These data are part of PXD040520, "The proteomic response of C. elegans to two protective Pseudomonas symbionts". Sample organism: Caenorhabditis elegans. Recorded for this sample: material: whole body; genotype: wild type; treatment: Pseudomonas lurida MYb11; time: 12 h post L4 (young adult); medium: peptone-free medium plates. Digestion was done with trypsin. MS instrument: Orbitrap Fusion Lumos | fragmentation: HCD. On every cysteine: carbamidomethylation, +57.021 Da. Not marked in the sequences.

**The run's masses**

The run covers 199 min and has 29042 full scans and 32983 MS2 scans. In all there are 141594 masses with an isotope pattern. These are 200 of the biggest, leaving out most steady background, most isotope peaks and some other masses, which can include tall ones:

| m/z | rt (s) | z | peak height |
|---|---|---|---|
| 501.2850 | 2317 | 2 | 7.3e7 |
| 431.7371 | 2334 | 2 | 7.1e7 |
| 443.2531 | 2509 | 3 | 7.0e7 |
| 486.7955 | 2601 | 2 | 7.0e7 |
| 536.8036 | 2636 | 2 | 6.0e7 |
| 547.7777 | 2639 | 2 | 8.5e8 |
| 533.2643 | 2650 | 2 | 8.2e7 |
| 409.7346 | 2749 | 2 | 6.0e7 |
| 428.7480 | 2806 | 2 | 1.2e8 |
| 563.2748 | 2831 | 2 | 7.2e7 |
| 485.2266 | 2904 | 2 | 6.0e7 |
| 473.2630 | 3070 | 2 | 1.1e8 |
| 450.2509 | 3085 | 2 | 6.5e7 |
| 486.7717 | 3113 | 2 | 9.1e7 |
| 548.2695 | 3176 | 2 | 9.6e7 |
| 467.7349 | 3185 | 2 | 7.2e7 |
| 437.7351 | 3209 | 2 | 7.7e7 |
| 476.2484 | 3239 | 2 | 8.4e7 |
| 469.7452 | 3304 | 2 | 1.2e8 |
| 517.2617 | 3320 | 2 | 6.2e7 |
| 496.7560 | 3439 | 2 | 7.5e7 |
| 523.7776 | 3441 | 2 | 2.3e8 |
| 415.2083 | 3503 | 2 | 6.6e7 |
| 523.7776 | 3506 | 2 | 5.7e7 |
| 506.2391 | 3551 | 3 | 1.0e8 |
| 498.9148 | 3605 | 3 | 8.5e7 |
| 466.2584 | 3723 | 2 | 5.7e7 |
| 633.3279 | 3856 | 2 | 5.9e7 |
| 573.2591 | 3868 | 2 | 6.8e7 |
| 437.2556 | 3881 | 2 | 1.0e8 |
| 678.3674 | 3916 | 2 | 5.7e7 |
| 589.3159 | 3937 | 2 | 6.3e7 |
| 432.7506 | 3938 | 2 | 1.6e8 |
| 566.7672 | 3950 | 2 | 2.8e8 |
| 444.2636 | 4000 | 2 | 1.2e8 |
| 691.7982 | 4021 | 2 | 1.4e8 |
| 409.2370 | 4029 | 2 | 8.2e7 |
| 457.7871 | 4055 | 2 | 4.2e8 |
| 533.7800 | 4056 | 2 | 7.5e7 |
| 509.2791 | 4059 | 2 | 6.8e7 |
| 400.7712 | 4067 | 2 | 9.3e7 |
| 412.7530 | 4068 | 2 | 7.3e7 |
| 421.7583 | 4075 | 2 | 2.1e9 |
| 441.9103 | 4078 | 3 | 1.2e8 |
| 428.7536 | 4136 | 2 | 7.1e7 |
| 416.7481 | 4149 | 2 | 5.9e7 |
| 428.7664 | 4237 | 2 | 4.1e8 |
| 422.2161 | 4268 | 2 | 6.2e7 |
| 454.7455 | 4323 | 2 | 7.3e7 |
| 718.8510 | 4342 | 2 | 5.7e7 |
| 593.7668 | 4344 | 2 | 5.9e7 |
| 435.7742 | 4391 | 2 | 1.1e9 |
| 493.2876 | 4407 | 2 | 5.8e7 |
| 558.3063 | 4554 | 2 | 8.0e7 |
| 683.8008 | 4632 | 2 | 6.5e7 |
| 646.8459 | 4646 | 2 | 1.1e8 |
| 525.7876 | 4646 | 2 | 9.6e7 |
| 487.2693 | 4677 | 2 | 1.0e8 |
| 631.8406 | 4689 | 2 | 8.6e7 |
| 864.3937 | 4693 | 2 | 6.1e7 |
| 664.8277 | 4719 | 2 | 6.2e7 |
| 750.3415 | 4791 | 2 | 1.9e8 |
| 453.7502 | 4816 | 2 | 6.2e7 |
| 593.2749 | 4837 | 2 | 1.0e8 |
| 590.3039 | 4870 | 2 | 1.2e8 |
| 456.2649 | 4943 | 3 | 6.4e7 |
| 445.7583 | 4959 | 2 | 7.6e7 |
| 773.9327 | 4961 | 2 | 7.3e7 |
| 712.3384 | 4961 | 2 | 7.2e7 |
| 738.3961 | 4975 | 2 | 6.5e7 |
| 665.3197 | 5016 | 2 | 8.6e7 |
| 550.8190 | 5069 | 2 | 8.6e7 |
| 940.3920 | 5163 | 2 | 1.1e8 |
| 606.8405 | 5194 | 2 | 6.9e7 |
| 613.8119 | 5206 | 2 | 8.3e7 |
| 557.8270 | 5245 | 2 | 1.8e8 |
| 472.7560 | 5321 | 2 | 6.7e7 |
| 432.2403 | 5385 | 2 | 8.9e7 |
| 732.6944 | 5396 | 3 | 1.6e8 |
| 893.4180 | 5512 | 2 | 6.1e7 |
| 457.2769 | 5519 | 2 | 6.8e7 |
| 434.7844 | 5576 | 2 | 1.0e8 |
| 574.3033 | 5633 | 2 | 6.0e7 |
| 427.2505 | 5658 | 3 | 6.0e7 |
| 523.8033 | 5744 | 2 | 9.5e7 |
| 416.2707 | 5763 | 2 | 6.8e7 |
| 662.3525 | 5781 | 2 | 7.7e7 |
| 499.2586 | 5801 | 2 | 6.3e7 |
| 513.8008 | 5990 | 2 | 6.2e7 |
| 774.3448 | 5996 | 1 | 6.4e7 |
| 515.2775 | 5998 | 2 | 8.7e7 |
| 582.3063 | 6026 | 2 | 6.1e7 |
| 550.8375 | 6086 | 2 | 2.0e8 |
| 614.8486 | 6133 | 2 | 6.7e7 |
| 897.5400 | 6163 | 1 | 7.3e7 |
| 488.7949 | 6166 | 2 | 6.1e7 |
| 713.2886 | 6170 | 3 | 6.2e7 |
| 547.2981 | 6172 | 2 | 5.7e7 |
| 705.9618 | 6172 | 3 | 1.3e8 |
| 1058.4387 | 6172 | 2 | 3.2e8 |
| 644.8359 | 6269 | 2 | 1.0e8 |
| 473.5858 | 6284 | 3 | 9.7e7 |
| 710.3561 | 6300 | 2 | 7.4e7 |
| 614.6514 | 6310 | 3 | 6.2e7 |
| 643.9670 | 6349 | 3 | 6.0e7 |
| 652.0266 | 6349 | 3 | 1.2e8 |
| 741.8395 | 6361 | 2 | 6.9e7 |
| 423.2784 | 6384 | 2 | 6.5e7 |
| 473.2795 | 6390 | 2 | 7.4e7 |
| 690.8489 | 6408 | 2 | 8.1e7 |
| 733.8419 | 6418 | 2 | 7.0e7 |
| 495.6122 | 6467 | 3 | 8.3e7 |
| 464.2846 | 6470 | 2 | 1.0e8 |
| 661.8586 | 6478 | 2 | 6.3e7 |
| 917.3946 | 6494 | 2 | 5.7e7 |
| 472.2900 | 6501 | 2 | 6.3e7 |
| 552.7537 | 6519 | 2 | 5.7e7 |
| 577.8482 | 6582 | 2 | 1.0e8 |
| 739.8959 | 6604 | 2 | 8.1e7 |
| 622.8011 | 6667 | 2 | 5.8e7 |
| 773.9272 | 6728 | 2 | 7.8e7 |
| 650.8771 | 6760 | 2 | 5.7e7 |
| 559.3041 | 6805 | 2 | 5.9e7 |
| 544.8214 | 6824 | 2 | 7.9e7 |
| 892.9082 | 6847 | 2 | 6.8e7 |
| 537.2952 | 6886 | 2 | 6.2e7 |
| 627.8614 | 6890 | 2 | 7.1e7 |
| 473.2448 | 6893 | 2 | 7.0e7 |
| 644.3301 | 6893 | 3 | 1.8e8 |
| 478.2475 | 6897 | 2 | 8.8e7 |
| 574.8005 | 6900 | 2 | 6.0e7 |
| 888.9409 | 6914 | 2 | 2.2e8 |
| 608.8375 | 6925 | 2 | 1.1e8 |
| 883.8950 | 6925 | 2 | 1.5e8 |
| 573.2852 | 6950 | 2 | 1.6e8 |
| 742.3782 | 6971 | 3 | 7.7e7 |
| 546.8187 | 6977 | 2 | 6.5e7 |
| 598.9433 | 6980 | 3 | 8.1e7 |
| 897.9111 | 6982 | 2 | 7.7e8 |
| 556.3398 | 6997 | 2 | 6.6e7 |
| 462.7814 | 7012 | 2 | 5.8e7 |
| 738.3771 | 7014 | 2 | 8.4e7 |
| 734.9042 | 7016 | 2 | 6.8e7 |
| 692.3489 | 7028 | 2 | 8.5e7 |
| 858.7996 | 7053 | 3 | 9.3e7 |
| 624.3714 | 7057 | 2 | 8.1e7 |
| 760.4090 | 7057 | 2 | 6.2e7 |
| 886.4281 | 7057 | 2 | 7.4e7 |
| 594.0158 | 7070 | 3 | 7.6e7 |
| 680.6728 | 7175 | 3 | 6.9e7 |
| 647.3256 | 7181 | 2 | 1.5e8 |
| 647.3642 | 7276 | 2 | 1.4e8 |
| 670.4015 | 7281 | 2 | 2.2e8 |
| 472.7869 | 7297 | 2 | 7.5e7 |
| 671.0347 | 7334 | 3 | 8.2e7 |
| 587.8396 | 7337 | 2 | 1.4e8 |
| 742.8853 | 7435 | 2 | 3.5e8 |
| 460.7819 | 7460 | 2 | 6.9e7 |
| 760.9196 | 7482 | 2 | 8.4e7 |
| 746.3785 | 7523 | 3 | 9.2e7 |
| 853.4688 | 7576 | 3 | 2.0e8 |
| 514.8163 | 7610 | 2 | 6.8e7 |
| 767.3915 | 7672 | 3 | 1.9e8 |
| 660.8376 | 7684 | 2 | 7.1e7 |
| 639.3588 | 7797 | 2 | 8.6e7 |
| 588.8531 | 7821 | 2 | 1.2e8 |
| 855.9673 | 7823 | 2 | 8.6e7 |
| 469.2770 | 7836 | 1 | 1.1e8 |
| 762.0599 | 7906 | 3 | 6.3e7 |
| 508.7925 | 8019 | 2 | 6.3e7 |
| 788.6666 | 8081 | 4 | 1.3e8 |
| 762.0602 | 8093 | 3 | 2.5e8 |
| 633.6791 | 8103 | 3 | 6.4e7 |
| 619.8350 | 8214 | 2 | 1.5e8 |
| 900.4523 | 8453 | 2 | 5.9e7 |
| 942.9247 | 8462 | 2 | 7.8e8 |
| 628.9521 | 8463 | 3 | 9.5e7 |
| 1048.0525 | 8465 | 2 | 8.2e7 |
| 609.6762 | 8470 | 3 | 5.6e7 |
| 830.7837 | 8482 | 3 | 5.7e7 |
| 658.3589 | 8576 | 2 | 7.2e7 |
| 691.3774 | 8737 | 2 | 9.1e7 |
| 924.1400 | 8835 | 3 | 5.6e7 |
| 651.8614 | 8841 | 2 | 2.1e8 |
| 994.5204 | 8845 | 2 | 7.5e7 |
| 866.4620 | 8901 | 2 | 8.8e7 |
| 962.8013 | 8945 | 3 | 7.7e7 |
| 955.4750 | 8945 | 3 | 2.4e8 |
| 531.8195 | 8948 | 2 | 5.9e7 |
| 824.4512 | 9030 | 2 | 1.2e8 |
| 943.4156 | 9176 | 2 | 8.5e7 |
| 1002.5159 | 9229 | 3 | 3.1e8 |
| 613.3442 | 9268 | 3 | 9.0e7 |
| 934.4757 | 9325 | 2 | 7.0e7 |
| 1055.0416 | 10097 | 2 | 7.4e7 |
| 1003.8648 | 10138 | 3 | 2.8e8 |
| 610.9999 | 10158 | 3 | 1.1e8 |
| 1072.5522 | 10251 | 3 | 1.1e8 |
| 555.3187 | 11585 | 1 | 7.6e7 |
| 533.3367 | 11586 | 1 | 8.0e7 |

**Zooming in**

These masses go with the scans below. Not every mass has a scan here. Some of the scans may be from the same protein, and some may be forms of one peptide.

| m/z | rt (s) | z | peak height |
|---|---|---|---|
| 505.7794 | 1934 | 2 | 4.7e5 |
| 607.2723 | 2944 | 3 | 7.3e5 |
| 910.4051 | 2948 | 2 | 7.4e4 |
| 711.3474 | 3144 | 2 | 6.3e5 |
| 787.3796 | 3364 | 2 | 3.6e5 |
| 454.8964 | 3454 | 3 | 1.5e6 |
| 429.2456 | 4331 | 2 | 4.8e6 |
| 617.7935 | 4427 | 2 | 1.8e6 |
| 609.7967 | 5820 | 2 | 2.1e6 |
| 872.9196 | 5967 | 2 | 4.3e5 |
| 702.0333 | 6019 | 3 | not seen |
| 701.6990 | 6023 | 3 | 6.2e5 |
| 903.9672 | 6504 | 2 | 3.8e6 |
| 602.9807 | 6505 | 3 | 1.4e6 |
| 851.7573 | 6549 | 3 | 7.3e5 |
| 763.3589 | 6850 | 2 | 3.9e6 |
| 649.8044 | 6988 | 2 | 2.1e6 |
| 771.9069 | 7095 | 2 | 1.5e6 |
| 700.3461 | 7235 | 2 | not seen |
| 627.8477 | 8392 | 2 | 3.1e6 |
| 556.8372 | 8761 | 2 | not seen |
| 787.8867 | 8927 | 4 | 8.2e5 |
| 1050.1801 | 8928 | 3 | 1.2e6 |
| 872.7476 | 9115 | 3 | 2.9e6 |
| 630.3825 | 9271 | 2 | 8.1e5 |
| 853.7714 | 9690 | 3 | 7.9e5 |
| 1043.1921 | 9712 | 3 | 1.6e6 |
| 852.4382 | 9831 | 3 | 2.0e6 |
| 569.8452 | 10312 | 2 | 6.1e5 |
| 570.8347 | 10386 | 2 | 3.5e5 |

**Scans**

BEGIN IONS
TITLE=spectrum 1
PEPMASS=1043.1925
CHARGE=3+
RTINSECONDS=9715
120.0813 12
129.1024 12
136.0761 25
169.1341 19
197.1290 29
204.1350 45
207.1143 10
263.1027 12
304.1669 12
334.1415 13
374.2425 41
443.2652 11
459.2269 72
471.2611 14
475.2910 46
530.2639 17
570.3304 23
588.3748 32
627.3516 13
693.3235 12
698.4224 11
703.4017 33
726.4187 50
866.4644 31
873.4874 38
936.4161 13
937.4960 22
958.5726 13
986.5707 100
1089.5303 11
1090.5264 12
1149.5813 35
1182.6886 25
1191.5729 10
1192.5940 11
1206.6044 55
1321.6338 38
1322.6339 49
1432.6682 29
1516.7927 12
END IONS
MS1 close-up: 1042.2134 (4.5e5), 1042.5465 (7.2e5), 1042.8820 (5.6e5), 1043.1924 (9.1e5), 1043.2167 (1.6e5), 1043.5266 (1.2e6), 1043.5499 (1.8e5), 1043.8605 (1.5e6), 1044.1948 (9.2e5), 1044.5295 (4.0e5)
Ion assignments:
F immonium	120.0813
y1-H2O	129.1024
Y immonium	136.0761
int. PV-CO	169.1341
int. PV	197.1290
y2	204.1350
int. FD	263.1027
int. GVF	304.1669
int. FDA	334.1415
y4	374.2425
a4	443.2652
int. PVFD	459.2269
b4	471.2611
y5	475.2910
int. PVFDA	530.2639
b5	570.3304
y6	588.3748
b6	627.3516
int. PVFDAY	693.3235
a7	698.4224
y7	703.4017
b7	726.4187
y8	866.4644
b8	873.4874
y9	937.4960
a9	958.5726
b9	986.5707
y11	1149.5813
b11	1182.6886
y22-H2O^2+	1192.5940
y12	1206.6044
y13	1321.6338
y13 13C	1322.6339
y14-NH3	1432.6682
Best candidate: KENVVGVFLPVFDAYQDGPDAYDLTGLGK (very high, 99%)
Protein: V-type proton ATPase subunit D (vha-14, P34462)

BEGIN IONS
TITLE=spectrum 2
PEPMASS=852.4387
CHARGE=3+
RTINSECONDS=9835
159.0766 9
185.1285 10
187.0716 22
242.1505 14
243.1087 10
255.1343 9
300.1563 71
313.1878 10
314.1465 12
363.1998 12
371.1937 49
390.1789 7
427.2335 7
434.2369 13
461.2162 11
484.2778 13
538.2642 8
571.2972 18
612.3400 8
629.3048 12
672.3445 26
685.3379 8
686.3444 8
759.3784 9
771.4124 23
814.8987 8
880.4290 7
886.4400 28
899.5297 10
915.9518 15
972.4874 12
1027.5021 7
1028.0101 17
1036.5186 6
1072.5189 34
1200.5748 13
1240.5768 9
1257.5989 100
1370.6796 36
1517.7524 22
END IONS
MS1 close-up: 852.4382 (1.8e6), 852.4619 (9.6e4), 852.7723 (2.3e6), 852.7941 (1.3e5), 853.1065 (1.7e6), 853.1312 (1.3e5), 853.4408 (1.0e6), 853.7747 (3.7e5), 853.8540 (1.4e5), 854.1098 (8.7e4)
Ion assignments:
a2	159.0766
int. AL	185.1285
b2	187.0716
int. LQ	242.1505
int. NQ	243.1087
b3	300.1563
int. ALQ	313.1878
int. ANQ	314.1465
y3	363.1998
b4	371.1937
int. NQF	390.1789
int. QIAN	427.2335
y4	434.2369
int. ANQF	461.2162
b5	484.2778
y5	571.2972
b6	612.3400
y11^2+	629.3048
y6	672.3445
y13^2+	759.3784
y7	771.4124
y14-NH3^2+	814.8987
y15^2+	880.4290
y8	886.4400
y16^2+	915.9518
y17^2+	972.4874
y18-NH3^2+	1028.0101
y18^2+	1036.5186
y9	1072.5189
y10	1200.5748
y11-NH3	1240.5768
y11	1257.5989
y12	1370.6796
y13	1517.7524
Best candidate: DALALQIANQFIGQWDVTHATSR (very high, 99%)
Protein: Cytochrome b-c1 complex subunit 1, mitochondrial (ucr-1, P98080)

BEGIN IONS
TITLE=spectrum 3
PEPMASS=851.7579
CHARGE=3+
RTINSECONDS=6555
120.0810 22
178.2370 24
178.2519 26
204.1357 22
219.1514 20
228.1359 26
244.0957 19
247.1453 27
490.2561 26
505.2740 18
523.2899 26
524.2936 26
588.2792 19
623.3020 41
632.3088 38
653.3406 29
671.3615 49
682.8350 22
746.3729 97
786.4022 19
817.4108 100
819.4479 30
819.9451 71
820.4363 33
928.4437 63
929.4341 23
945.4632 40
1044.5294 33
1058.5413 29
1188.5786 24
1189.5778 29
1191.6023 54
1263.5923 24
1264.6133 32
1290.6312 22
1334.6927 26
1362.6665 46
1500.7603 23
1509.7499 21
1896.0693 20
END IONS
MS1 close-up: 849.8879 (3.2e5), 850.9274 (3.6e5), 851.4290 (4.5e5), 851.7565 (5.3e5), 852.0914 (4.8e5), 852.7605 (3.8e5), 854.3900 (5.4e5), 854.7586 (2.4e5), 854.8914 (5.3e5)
Ion assignments:
F immonium	120.0810
int. VF-CO	219.1514
b2	228.1359
int. DQ	244.0957
int. VF	247.1453
y4	490.2561
b10-NH3^2+	588.2792
b11-H2O^2+	623.3020
b11^2+	632.3088
y7	746.3729
y8	817.4108
y9-NH3	928.4437
y9	945.4632
y10	1044.5294
y11	1191.6023
b11	1263.5923
b12	1362.6665
b13	1509.7499
Best candidate: LNSFTERDQTAVFVQAGAQDVEK (high, 90%)
Protein: Cytochrome b-c1 complex subunit 1, mitochondrial (ucr-1, P98080)

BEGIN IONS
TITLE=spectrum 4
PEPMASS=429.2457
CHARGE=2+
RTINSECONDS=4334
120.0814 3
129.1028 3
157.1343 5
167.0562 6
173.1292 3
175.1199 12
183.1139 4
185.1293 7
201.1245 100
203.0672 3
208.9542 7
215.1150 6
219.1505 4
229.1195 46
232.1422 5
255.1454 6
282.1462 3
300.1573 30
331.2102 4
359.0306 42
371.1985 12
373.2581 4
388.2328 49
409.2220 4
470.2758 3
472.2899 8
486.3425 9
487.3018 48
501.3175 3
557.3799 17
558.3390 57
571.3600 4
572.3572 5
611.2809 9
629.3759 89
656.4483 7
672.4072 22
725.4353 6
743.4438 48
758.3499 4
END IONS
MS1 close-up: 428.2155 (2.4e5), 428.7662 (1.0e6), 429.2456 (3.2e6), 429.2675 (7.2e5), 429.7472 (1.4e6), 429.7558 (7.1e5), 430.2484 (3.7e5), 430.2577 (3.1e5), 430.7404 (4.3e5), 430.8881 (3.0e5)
Ion assignments:
int. LA-CO	157.1343
y1	175.1199
int. LA	185.1293
a2	201.1245
y2-NH3	215.1150
b2	229.1195
y2	232.1422
b3-H2O	282.1462
b3	300.1573
y3	331.2102
b4	371.1985
y4	388.2328
y5-NH3	470.2758
y5	487.3018
y6	558.3390
y7	629.3759
y8-NH3	725.4353
Best candidate: DLAAVGVGR (very high, 99%)
Protein: Cytochrome b-c1 complex subunit 1, mitochondrial (ucr-1, P98080)

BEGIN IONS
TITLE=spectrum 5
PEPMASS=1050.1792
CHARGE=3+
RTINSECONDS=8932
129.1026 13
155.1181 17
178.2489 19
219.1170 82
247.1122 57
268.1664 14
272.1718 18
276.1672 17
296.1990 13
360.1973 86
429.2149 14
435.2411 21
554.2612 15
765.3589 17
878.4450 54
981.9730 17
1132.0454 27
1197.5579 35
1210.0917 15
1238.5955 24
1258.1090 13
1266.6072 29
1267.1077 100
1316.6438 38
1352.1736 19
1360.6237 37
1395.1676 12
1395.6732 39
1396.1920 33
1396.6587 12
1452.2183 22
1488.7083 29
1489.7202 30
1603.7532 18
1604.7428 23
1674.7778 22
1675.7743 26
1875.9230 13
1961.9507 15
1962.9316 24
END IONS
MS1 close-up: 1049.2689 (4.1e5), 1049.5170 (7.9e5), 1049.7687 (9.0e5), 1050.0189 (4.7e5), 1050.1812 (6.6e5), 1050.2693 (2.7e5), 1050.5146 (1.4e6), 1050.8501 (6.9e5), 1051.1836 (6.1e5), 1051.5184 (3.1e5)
Ion assignments:
a2	219.1170
b2	247.1122
y2	272.1718
b3-CH4SO	296.1990
b3	360.1973
b4-H2O	429.2149
y3	435.2411
int. DKYF	554.2612
y6	765.3589
y7	878.4450
y10	1197.5579
y24-NH3^2+	1258.1090
y24^2+	1266.6072
y11	1360.6237
y27^2+	1395.1676
y27^2+ 13C	1395.6732
y12	1488.7083
y12 13C	1489.7202
y13	1603.7532
y13 13C	1604.7428
y14	1674.7778
y14 13C	1675.7743
y17	1961.9507
Best candidate: M(+15.99)VLSAVGGGVSNVSSLADKYFGDLSNEYPR (high, 90%)
Protein: Cytochrome b-c1 complex subunit 1, mitochondrial (ucr-1, P98080)

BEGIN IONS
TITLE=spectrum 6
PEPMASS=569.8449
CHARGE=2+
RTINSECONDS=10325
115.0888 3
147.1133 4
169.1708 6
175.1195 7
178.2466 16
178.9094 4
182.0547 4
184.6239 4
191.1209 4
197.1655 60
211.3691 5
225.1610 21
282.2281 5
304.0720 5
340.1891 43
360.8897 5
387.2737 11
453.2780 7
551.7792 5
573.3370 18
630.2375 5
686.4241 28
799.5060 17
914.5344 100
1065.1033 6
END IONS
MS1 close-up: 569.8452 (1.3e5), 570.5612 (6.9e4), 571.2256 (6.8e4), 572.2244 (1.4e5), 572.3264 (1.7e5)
Ion assignments:
y1	175.1195
a2	197.1655
b2	225.1610
b3	340.1891
y3	387.2737
b4	453.2780
y5	573.3370
y6	686.4241
y7	799.5060
y8	914.5344
Best candidate: (+26.02)-VVDILADVLR (high, 85%)
Protein: Cytochrome b-c1 complex subunit 1, mitochondrial (ucr-1, P98080)

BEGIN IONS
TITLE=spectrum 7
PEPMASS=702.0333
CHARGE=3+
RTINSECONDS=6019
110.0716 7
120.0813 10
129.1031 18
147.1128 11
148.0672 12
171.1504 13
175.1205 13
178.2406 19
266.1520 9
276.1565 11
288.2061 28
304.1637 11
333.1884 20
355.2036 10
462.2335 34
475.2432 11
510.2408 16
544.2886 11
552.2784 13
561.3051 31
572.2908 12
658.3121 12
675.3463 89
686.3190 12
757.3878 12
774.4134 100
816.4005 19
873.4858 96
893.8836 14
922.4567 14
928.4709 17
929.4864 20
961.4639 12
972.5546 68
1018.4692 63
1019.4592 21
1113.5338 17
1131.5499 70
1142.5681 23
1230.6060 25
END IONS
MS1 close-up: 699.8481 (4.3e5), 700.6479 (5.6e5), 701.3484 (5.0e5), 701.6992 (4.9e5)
Ion assignments:
b2-H2O^2+	120.0813
y1	175.1205
y3	333.1884
y4	462.2335
b4	544.2886
y5	561.3051
y6-NH3	658.3121
y6	675.3463
y7-NH3	757.3878
y7	774.4134
y8	873.4858
y9	972.5546
b9	1018.4692
b10-H2O	1113.5338
b10	1131.5499
b11	1230.6060
Best candidate: KQWTSSQDGIVVVNVEASR via the M+1 peak (very high, 99%)
Protein: CUB-like domain-containing protein (mbug-1, G5EC22)

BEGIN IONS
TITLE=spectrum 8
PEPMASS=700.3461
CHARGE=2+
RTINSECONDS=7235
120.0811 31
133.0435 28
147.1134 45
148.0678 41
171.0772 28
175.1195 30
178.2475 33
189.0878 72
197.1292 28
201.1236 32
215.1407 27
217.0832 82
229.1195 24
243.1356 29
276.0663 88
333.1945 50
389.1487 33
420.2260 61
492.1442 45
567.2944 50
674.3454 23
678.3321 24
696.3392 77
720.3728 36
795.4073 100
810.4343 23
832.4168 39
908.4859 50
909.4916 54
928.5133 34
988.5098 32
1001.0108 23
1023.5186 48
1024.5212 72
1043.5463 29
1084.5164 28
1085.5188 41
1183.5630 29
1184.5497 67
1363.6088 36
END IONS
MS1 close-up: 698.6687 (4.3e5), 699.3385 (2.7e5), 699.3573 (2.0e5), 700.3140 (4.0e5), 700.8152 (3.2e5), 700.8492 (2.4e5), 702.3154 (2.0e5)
Ion assignments: nothing assigned
Best candidate: unidentified
Seems to contain ions of: SECDIVEFSWK (2+, m/z 700.31): y1 147.1134, b2 217.0832, y2 333.1945, y3 420.2260, y4 567.2944, y5 696.3392, y6 795.4073, y7 908.4859, y8 1023.5186

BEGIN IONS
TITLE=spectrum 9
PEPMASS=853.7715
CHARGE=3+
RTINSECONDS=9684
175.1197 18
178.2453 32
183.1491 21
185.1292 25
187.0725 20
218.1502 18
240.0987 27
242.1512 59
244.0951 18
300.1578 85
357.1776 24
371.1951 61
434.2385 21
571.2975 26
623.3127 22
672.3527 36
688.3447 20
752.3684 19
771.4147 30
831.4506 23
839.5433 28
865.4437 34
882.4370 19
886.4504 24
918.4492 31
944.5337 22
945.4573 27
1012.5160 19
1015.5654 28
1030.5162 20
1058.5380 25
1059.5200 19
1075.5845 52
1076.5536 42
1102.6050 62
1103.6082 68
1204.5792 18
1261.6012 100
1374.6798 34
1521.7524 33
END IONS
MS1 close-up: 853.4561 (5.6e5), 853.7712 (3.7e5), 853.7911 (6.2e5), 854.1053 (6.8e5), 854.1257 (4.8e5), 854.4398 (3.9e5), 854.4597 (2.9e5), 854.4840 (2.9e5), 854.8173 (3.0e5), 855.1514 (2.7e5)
Against scan 2, the neutral mass is about 4.00 Da heavier. The peaks in common include that scan's b2, b3, b4, y4, y5, y6, y7 and y8. Moved by the same mass, divided by the ion's charge: scan 2's y10 to 1204.5792, y11 to 1261.6012, y12 to 1374.6798, y13 to 1521.7524, y15^2+ to 882.4370.
Ion assignments:
y1	175.1197
int. AL	185.1292
b2	187.0725
int. LQ	242.1512
b3	300.1578
b4	371.1951
y4	434.2385
y5	571.2975
y6	672.3527
y13-H2O^2+	752.3684
y7	771.4147
y15^2+	882.4370
y8	886.4504
y10	1204.5792
y11	1261.6012
y12	1374.6798
y13	1521.7524
Best candidate: DALALQIANQFIGQW(+3.99)DVTHATSR (high, 85%)
Protein: Cytochrome b-c1 complex subunit 1, mitochondrial (ucr-1, P98080)

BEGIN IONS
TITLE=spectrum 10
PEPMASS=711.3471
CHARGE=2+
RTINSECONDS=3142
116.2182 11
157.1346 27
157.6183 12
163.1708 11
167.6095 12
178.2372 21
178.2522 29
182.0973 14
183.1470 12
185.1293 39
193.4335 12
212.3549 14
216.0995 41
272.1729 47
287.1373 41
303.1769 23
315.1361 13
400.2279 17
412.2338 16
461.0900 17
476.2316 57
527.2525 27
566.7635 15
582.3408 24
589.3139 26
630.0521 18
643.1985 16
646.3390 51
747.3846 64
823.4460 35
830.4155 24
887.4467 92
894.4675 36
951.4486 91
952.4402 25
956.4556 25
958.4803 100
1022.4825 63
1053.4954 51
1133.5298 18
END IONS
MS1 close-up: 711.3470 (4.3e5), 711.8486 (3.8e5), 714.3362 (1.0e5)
Ion assignments:
a2	157.1346
b2	185.1293
y2	272.1729
int. ASQ	287.1373
y4-CH4SO	412.2338
y4	476.2316
y11-H2O^2+	566.7635
y6-CH4SO	582.3408
y5	589.3139
y6	646.3390
y7	747.3846
y9-CH4SO	887.4467
y9	951.4486
y10-CH4SO	958.4803
y10	1022.4825
Best candidate: LASQAGM(+15.99)TGIGM(+15.99)PR (very high, 99%)
Protein: Calponin-like protein OV9M (clik-1, Q23050)

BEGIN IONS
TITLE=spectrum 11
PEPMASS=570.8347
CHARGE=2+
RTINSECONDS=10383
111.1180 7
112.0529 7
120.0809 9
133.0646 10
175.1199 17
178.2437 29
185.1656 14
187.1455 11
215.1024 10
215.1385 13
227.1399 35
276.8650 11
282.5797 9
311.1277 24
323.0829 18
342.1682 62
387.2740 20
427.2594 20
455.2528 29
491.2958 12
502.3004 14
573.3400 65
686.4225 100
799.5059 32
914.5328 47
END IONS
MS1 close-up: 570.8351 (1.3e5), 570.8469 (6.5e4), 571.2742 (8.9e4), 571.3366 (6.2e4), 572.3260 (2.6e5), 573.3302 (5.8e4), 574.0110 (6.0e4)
Relative to scan 6, the neutral mass is about 1.98 Da heavier. Recurring here: that scan's y1, y3, y5, y6, y7 and y8. Moved by the same mass: that scan's b2 to 227.1399, b3 to 342.1682, b4 to 455.2528.
Ion assignments:
y1	175.1199
int. VD	215.1024
b2	227.1399
b3	342.1682
y3	387.2740
a4	427.2594
b4	455.2528
y4	502.3004
y5	573.3400
y6	686.4225
y7	799.5059
y8	914.5328
Best candidate: (+27.99)-VVDILADVLR (high, 85%)
Protein: Cytochrome b-c1 complex subunit 1, mitochondrial (ucr-1, P98080)

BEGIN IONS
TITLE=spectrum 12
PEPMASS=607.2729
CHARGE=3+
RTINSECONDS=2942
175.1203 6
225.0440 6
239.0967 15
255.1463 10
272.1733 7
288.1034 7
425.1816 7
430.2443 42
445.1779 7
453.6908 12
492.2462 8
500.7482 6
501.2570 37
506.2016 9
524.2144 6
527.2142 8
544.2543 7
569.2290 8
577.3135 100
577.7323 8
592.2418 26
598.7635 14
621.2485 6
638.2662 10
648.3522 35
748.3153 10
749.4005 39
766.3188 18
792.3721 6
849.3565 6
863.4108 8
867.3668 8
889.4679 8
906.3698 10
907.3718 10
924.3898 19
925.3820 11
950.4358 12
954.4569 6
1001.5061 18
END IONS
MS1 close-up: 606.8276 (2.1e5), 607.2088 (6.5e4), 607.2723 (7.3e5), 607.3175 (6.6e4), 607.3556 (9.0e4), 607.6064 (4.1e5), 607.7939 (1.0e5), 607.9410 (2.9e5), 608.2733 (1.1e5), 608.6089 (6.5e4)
Ion assignments:
y1	175.1203
y2-NH3	255.1463
y2	272.1733
b8-H2O^2+	425.1816
y4	430.2443
b9-H2O^2+	453.6908
b5-H2O	506.2016
b5	524.2144
b10-H2O^2+	527.2142
y5	577.3135
b11-H2O^2+	577.7323
y6	648.3522
y7	749.4005
b7	766.3188
b8-H2O	849.3565
b8	867.3668
b9-H2O	906.3698
b9-H2O 13C	907.3718
b9	924.3898
Best candidate: EADHANQTGM(+15.99)TAFGTPR (very high, 99%)
Protein: Calponin-like protein OV9M (clik-1, Q23050)

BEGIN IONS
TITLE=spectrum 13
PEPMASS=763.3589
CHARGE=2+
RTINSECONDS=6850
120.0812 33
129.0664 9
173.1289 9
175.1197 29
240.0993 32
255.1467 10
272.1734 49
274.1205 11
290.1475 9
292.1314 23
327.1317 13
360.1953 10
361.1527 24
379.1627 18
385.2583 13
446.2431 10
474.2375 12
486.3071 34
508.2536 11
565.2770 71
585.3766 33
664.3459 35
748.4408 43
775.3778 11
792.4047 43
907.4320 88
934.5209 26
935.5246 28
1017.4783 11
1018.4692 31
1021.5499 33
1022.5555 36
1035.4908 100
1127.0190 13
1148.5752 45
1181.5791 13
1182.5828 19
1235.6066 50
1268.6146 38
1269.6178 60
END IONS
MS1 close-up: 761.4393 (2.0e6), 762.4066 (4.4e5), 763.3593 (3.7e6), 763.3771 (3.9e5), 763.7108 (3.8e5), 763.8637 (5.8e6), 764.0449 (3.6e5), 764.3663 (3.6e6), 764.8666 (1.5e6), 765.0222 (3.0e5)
Ion assignments:
y1	175.1197
b2-H2O	240.0993
y2-NH3	255.1467
y2	272.1734
b3-H2O	327.1317
y3	385.2583
y4	486.3071
y5	585.3766
y6	748.4408
y7	934.5209
y7 13C	935.5246
y8	1021.5499
y8 13C	1022.5555
y9	1181.5791
y10	1268.6146
Best candidate: EQSCSWYVTIPR (very high, 99%)
Protein: CUB-like domain-containing protein (mbug-1, G5EC22)

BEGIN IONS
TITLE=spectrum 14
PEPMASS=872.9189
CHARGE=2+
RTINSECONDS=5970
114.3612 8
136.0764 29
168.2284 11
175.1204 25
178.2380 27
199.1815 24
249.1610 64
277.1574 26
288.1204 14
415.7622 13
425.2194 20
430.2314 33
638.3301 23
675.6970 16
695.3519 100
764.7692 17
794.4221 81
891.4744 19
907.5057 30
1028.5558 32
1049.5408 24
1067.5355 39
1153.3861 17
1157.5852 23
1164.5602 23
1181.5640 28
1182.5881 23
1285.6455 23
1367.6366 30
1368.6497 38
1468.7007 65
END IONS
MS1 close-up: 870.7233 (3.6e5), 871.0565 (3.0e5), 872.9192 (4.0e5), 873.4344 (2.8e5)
Ion assignments:
Y immonium	136.0764
y1	175.1204
a2	249.1610
b2	277.1574
int. TGE	288.1204
y3	425.2194
y6	638.3301
y7	695.3519
y8	794.4221
y9	907.5057
y10-H2O	1049.5408
y10	1067.5355
y11-NH3	1164.5602
y13	1367.6366
y13 13C	1368.6497
y14	1468.7007
Best candidate: YITGENCIVGGGVSYR (very high, 99%)
Protein: DeHydrogenases, Short chain (CELE_R119.3, O61709)

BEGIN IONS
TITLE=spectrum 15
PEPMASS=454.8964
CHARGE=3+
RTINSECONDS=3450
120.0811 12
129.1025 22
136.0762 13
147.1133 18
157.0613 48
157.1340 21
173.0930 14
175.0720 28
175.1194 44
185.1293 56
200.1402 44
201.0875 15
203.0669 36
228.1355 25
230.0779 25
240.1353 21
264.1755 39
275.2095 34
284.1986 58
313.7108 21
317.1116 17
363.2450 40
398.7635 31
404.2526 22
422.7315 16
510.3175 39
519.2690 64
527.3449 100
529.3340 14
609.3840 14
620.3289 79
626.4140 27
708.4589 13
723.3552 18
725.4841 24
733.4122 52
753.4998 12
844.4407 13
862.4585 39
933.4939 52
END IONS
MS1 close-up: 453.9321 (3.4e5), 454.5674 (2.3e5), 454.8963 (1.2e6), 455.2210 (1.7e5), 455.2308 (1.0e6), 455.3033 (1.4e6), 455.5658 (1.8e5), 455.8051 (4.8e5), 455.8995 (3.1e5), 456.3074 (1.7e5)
Ion assignments:
y1-H2O	129.1025
y1	147.1133
a2	175.0720
b2	203.0669
y2	275.2095
b3	317.1116
y3	404.2526
y7-H2O^2+	422.7315
y5	620.3289
y6	733.4122
y7-H2O	844.4407
y7	862.4585
y8	933.4939
Best candidate: SDNLAEITDEKK (very high, 99%)
Protein: Calponin-like protein OV9M (clik-1, Q23050)
Likely co-fragmented peptide: LAVVPVRR (2+, m/z 455.30): y1 175.1194, b2 185.1293, b3 284.1986, y4 527.3449, y5 626.4140, y6 725.4841

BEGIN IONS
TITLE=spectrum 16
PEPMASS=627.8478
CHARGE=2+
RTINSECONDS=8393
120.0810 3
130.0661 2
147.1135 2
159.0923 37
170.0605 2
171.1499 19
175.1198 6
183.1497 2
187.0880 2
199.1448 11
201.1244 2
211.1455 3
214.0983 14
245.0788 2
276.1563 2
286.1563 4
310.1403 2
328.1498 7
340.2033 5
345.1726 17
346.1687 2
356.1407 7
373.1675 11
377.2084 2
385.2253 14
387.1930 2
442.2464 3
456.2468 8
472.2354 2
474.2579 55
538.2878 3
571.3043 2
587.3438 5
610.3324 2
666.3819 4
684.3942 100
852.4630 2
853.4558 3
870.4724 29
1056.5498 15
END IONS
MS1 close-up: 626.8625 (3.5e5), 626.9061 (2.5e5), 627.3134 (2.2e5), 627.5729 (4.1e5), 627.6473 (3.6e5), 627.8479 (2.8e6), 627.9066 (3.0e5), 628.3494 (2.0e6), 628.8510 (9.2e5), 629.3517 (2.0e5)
Ion assignments:
y1	147.1135
W immonium	159.0923
a2	171.1499
int. PL-CO	183.1497
b2	199.1448
int. PL	211.1455
y2	276.1563
int. VW	286.1563
int. PTE-H2O	310.1403
int. PTE	328.1498
int. WW-CO	345.1726
int. WW	373.1675
y3	377.2084
b3	385.2253
y4-H2O	456.2468
int. VWW	472.2354
y4	474.2579
int. PLPTE	538.2878
b4	571.3043
y5	587.3438
y6-H2O	666.3819
y6	684.3942
y7-H2O	852.4630
y7-NH3	853.4558
y7	870.4724
y8	1056.5498
Best candidate: VVWWPLPTEK (very high, 99%)
Protein: CUB-like domain-containing protein (mbug-1, G5EC22)

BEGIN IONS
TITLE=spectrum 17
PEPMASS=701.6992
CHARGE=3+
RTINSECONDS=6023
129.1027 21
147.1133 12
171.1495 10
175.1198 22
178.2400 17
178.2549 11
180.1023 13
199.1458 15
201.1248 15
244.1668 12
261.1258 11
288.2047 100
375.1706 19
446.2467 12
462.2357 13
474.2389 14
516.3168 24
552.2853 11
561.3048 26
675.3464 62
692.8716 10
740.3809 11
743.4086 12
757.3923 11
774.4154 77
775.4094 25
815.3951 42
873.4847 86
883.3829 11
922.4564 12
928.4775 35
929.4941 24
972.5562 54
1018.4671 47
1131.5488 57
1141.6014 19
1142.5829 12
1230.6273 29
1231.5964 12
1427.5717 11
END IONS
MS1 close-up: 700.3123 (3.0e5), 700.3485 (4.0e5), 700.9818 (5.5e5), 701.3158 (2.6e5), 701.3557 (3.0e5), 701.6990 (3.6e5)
Ion assignments:
int. VV-CO	171.1495
y1	175.1198
int. VV	199.1458
int. WTS	375.1706
y4	462.2357
y5	561.3048
y6	675.3464
y7-NH3	757.3923
y7	774.4154
y8	873.4847
y9	972.5562
b9	1018.4671
b10	1131.5488
b11	1230.6273
Best candidate: KQWTSSQDGIVVVNVEASR (high, 90%)
Protein: CUB-like domain-containing protein (mbug-1, G5EC22)

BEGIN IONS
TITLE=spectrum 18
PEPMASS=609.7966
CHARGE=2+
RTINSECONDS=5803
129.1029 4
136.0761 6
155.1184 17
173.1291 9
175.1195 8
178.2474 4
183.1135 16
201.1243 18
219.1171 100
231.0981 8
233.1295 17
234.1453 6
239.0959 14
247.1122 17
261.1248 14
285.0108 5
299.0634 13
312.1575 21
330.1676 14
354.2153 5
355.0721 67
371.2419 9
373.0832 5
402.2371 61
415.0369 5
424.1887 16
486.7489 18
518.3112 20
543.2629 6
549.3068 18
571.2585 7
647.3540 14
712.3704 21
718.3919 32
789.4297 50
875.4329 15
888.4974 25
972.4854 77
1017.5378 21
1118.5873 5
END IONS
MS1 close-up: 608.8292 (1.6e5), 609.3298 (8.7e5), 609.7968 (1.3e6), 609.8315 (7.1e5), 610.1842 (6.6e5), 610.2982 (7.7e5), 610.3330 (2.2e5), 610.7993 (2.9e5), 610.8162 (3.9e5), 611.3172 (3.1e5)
Ion assignments:
y1-H2O	129.1029
Y immonium	136.0761
b2-CH4SO	183.1135
a2	219.1171
int. PY-CO	233.1295
y2	234.1453
b2	247.1122
int. PY	261.1248
y4	402.2371
int. PYY	424.1887
y8^2+	486.7489
y5	549.3068
int. PYYF	571.2585
y6	712.3704
y7	875.4329
y8	972.4854
Best candidate: M(+15.99)VPYYFPASK (very high, 99%)
Protein: CUB-like domain-containing protein (mbug-1, G5EC22)
Likely co-fragmented peptide: VTEVAAEFPVR (2+, m/z 609.33): y1 175.1195, b2 201.1243, b3 330.1676, y3 371.2419, y4 518.3112, y5 647.3540, y6 718.3919, y7 789.4297, y8 888.4974, y9 1017.5378, y10 1118.5873

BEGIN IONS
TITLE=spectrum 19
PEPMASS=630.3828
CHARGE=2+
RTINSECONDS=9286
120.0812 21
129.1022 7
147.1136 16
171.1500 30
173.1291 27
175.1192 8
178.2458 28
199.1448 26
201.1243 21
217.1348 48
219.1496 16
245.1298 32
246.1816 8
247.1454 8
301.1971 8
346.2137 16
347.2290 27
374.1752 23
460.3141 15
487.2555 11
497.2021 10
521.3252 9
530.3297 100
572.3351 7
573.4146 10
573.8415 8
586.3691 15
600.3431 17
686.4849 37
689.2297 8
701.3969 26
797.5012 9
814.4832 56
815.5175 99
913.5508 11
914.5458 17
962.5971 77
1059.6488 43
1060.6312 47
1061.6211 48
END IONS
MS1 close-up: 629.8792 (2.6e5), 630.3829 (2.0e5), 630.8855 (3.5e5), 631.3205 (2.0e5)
Ion assignments:
F immonium	120.0812
y1-H2O	129.1022
y1	147.1136
a2	173.1291
b2	201.1243
int. PF-CO	217.1348
int. PF	245.1298
y2	246.1816
y3	347.2290
int. PFE	374.1752
y4	460.3141
int. PFEL	487.2555
y9-H2O^2+	521.3252
y9^2+	530.3297
y10^2+	573.8415
int. PFELL	600.3431
y6	686.4849
y7	815.5175
b8	913.5508
y8	962.5971
y9	1059.6488
Best candidate: LSPFELLITVK (very high, 99%)
Protein: P-type domain-containing protein (aagr-1, Q19004)
Likely co-fragmented peptide: VVFVLDLLNAR (2+, m/z 629.88): y1 175.1192, b2 199.1448, b3 346.2137, y5 586.3691, y6 701.3969, y7 814.4832

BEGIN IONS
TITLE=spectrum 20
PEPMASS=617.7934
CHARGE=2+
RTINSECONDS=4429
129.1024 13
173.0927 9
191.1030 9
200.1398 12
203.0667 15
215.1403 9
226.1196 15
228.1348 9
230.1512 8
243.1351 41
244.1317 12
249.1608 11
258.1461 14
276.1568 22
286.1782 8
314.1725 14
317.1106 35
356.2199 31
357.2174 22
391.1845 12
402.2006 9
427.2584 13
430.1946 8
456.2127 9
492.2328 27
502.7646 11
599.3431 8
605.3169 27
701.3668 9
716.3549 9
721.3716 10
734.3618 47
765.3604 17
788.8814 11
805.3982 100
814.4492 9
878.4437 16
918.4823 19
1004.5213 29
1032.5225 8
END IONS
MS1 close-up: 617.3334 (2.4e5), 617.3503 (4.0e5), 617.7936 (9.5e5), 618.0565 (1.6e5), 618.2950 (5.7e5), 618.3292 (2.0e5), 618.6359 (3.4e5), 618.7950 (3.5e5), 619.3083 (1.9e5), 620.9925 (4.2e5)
Against scan 15, the neutral mass is about 128.10 Da lighter. Shared peaks include scan 15's b2 and b3. Shifted by that mass: scan 15's y3 to 276.1568 (y2 here), y5 to 492.2328 (y4 here), y6 to 605.3169 (y5 here), y7 to 734.3618 (y6 here), y8 to 805.3982 (y7 here).
Ion assignments:
y1-H2O	129.1024
int. NL-CO	200.1398
b2	203.0667
int. IT	215.1403
int. NL	228.1348
int. EI	243.1351
y2-H2O	258.1461
y2	276.1568
int. LAE	314.1725
b3	317.1106
y3	391.1845
a4	402.2006
int. LAEI	427.2584
b4	430.1946
y4	492.2328
y5	605.3169
y6-H2O	716.3549
y6	734.3618
y7	805.3982
y8	918.4823
y9	1032.5225
Best candidate: SDNLAEITDEK (very high, 99%)
Protein: Calponin-like protein OV9M (clik-1, Q23050)

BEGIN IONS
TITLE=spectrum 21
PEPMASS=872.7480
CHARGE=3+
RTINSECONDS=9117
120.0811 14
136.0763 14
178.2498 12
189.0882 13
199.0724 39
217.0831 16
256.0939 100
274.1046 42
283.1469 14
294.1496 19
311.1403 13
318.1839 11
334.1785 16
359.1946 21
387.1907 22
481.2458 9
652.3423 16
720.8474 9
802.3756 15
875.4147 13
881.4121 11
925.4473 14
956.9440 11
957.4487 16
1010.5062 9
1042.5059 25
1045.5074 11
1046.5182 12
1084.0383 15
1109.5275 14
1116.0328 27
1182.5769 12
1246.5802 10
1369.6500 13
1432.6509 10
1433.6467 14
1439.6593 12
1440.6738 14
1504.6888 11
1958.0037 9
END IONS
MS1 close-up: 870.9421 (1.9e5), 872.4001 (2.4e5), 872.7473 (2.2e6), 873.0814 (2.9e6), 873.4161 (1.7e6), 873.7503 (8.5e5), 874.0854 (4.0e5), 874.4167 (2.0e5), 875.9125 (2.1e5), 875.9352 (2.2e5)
Ion assignments:
F immonium	120.0811
Y immonium	136.0763
a2	189.0882
b2-H2O	199.0724
b2	217.0831
b3-H2O	256.0939
b3	274.1046
int. YF-CO	283.1469
y2	294.1496
int. YF	311.1403
int. GLF	318.1839
int. GIY	334.1785
a4	359.1946
b4	387.1907
int. FGIY	481.2458
y6	652.3423
y16^2+	875.4147
y8	881.4121
b17^2+	925.4473
y17^2+	956.9440
y17^2+ 13C	957.4487
y10	1109.5275
y11-CH4SO	1182.5769
y11	1246.5802
y13	1432.6509
y13 13C	1433.6467
Best candidate: DTGLFGIYFVADAHDLNDTSGIM(+15.99)K (very high, 99%)
Protein: Cytochrome b-c1 complex subunit 1, mitochondrial (ucr-1, P98080)

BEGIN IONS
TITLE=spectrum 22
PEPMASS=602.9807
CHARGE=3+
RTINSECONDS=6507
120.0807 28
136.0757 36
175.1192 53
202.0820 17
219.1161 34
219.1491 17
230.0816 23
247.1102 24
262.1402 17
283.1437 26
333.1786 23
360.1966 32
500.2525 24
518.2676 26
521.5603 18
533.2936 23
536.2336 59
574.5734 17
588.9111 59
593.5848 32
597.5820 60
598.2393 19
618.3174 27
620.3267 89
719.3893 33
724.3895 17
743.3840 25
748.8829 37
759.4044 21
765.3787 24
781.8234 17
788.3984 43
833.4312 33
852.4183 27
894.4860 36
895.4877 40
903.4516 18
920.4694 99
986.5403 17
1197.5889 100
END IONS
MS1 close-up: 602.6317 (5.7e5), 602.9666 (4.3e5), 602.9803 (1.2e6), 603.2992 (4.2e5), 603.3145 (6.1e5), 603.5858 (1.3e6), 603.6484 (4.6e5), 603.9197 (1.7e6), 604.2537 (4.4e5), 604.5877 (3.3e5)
Compared with scan 5, this peptide measures about 1341.60 Da lighter. Recurring here: scan 5's b2 and b3. Moved by the same mass: that scan's y14 to 333.1786 (y3 here).
Ion assignments:
a2	219.1161
b2	247.1102
y2	262.1402
y3	333.1786
b3	360.1966
b5-H2O	500.2525
b5	518.2676
y5	533.2936
y6	620.3267
y7	719.3893
b9	788.3984
y8	833.4312
y9-NH3	903.4516
y9	920.4694
Best candidate: M(+15.99)VLSAVGGGVSNVSSLADK (very high, 99%)
Protein: Cytochrome b-c1 complex subunit 1, mitochondrial (ucr-1, P98080)

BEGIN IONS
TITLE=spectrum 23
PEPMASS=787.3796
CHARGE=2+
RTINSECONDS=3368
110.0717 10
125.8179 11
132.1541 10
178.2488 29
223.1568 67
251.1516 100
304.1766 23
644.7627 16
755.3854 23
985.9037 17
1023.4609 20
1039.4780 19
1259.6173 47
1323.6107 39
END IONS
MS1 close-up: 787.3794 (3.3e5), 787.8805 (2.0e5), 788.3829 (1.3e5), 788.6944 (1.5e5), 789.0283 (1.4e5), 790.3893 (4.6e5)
Ion assignments:
H immonium	110.0717
a2	223.1568
b2	251.1516
b3-H2O	304.1766
p-CH4SO^2+	755.3854
y9	1023.4609
b10	1039.4780
y13-CH4SO	1259.6173
y13	1323.6107
Best candidate: HLASAATEEEVAM(+15.99)AK (low, 60%)
Protein: Cytochrome b-c1 complex subunit 1, mitochondrial (ucr-1, P98080), if the peptide is right

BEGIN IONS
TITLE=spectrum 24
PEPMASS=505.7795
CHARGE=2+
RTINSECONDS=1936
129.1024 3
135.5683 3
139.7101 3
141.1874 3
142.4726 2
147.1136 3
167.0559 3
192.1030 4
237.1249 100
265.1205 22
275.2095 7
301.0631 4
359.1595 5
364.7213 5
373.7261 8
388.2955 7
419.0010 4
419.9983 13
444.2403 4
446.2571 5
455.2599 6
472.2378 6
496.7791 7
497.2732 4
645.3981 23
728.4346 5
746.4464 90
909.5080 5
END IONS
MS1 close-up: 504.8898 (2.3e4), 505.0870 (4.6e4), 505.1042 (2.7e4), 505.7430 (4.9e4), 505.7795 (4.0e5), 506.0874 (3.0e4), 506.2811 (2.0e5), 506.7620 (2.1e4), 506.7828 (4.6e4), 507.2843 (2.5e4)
Ion assignments:
y1-H2O	129.1024
y1	147.1136
a2	237.1249
b2	265.1205
y2	275.2095
int. TGAE	359.1595
y7-H2O^2+	364.7213
y7^2+	373.7261
y3	388.2955
y8-H2O^2+	446.2571
y8^2+	455.2599
p-H2O^2+	496.7791
p-NH3^2+	497.2732
y6	645.3981
y7-H2O	728.4346
y7	746.4464
y8	909.5080
Best candidate: TYTGAELKK (very high, 99%)
Protein: CUB-like domain-containing protein (mbug-1, G5EC22)

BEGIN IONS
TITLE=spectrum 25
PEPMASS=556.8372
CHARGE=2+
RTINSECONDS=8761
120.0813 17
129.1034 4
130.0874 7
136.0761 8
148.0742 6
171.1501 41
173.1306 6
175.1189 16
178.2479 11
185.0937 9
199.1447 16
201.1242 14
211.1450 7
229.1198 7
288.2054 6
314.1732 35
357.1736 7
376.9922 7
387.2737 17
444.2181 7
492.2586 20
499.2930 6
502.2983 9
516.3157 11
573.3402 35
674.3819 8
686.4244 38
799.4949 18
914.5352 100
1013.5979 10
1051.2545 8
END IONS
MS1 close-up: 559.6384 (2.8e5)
Relative to scan 6, this peptide measures about 26.02 Da lighter. Recurring here: that scan's y1, y3, y5, y6, y7 and y8. Shifted by that mass: that scan's b2 to 199.1447, b3 to 314.1732.
Ion assignments:
a2	171.1501
y1	175.1189
b2	199.1447
int. DI-CO	201.1242
int. DI	229.1198
y2	288.2054
b3	314.1732
y3	387.2737
y4	502.2983
y5	573.3402
y6	686.4244
y7	799.4949
y8	914.5352
y9	1013.5979
Best candidate: VVDILADVLR (very high, 99%)
Protein: Cytochrome b-c1 complex subunit 1, mitochondrial (ucr-1, P98080)

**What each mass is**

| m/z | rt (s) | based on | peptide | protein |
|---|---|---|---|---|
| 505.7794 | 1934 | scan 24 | TYTGAELKK | mbug-1 |
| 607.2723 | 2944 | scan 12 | EADHANQTGM(+15.99)TAFGTPR | clik-1 |
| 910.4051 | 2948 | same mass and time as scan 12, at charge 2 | EADHANQTGM(+15.99)TAFGTPR | clik-1 |
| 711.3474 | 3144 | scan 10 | LASQAGM(+15.99)TGIGM(+15.99)PR | clik-1 |
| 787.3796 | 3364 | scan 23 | HLASAATEEEVAM(+15.99)AK (uncertain) | ucr-1, if the peptide is right |
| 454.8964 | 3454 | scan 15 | SDNLAEITDEKK | clik-1 |
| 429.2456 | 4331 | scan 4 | DLAAVGVGR | ucr-1 |
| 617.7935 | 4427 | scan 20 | SDNLAEITDEK | clik-1 |
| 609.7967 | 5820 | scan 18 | M(+15.99)VPYYFPASK | mbug-1 |
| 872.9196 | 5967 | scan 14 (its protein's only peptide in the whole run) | YITGENCIVGGGVSYR | DeHydrogenases, Short chain (O61709) (rests on one peptide) |
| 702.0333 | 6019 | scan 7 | KQWTSSQDGIVVVNVEASR via the M+1 peak | mbug-1 |
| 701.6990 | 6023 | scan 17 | KQWTSSQDGIVVVNVEASR | mbug-1 |
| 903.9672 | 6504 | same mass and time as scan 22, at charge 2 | M(+15.99)VLSAVGGGVSNVSSLADK | ucr-1 |
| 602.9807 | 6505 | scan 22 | M(+15.99)VLSAVGGGVSNVSSLADK | ucr-1 |
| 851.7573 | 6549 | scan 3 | LNSFTERDQTAVFVQAGAQDVEK | ucr-1 |
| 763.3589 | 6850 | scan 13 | EQSCSWYVTIPR | mbug-1 |
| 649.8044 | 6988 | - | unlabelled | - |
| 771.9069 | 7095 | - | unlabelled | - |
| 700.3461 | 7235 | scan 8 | unlabelled | - |
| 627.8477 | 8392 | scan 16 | VVWWPLPTEK | mbug-1 |
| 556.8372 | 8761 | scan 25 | VVDILADVLR | ucr-1 |
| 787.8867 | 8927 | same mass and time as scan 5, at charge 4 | M(+15.99)VLSAVGGGVSNVSSLADKYFGDLSNEYPR | ucr-1 |
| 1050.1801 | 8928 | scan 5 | M(+15.99)VLSAVGGGVSNVSSLADKYFGDLSNEYPR | ucr-1 |
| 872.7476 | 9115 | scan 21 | DTGLFGIYFVADAHDLNDTSGIM(+15.99)K | ucr-1 |
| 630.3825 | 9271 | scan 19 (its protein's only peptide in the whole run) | LSPFELLITVK | aagr-1 (rests on one peptide) |
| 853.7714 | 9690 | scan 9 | DALALQIANQFIGQW(+3.99)DVTHATSR | ucr-1 |
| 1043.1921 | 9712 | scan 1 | KENVVGVFLPVFDAYQDGPDAYDLTGLGK | vha-14 |
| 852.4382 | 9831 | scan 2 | DALALQIANQFIGQWDVTHATSR | ucr-1 |
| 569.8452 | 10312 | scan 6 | (+26.02)-VVDILADVLR | ucr-1 |
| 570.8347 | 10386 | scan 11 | (+27.99)-VVDILADVLR | ucr-1 |

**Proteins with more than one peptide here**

- Scans 2, 3, 4, 5, 6, 9, 11, 21, 22 and 25: 7 peptides of Cytochrome b-c1 complex subunit 1, mitochondrial (ucr-1, P98080). These scans cover residues 110-142, 219-248, 288-310, 338-361 and 444-452 of its 471 residues. Scan 23 may belong here too.
- Scans 7, 13, 16, 17, 18 and 24: 5 peptides of CUB-like domain-containing protein (mbug-1, G5EC22). These scans cover residues 56-67, 103-112, 129-138, 210-228 and 307-315 of its 341 residues.
- Scans 10, 12, 15 and 20: 4 peptides of Calponin-like protein OV9M (clik-1, Q23050). These scans cover residues 133-144, 210-223 and 379-395 of its 406 residues.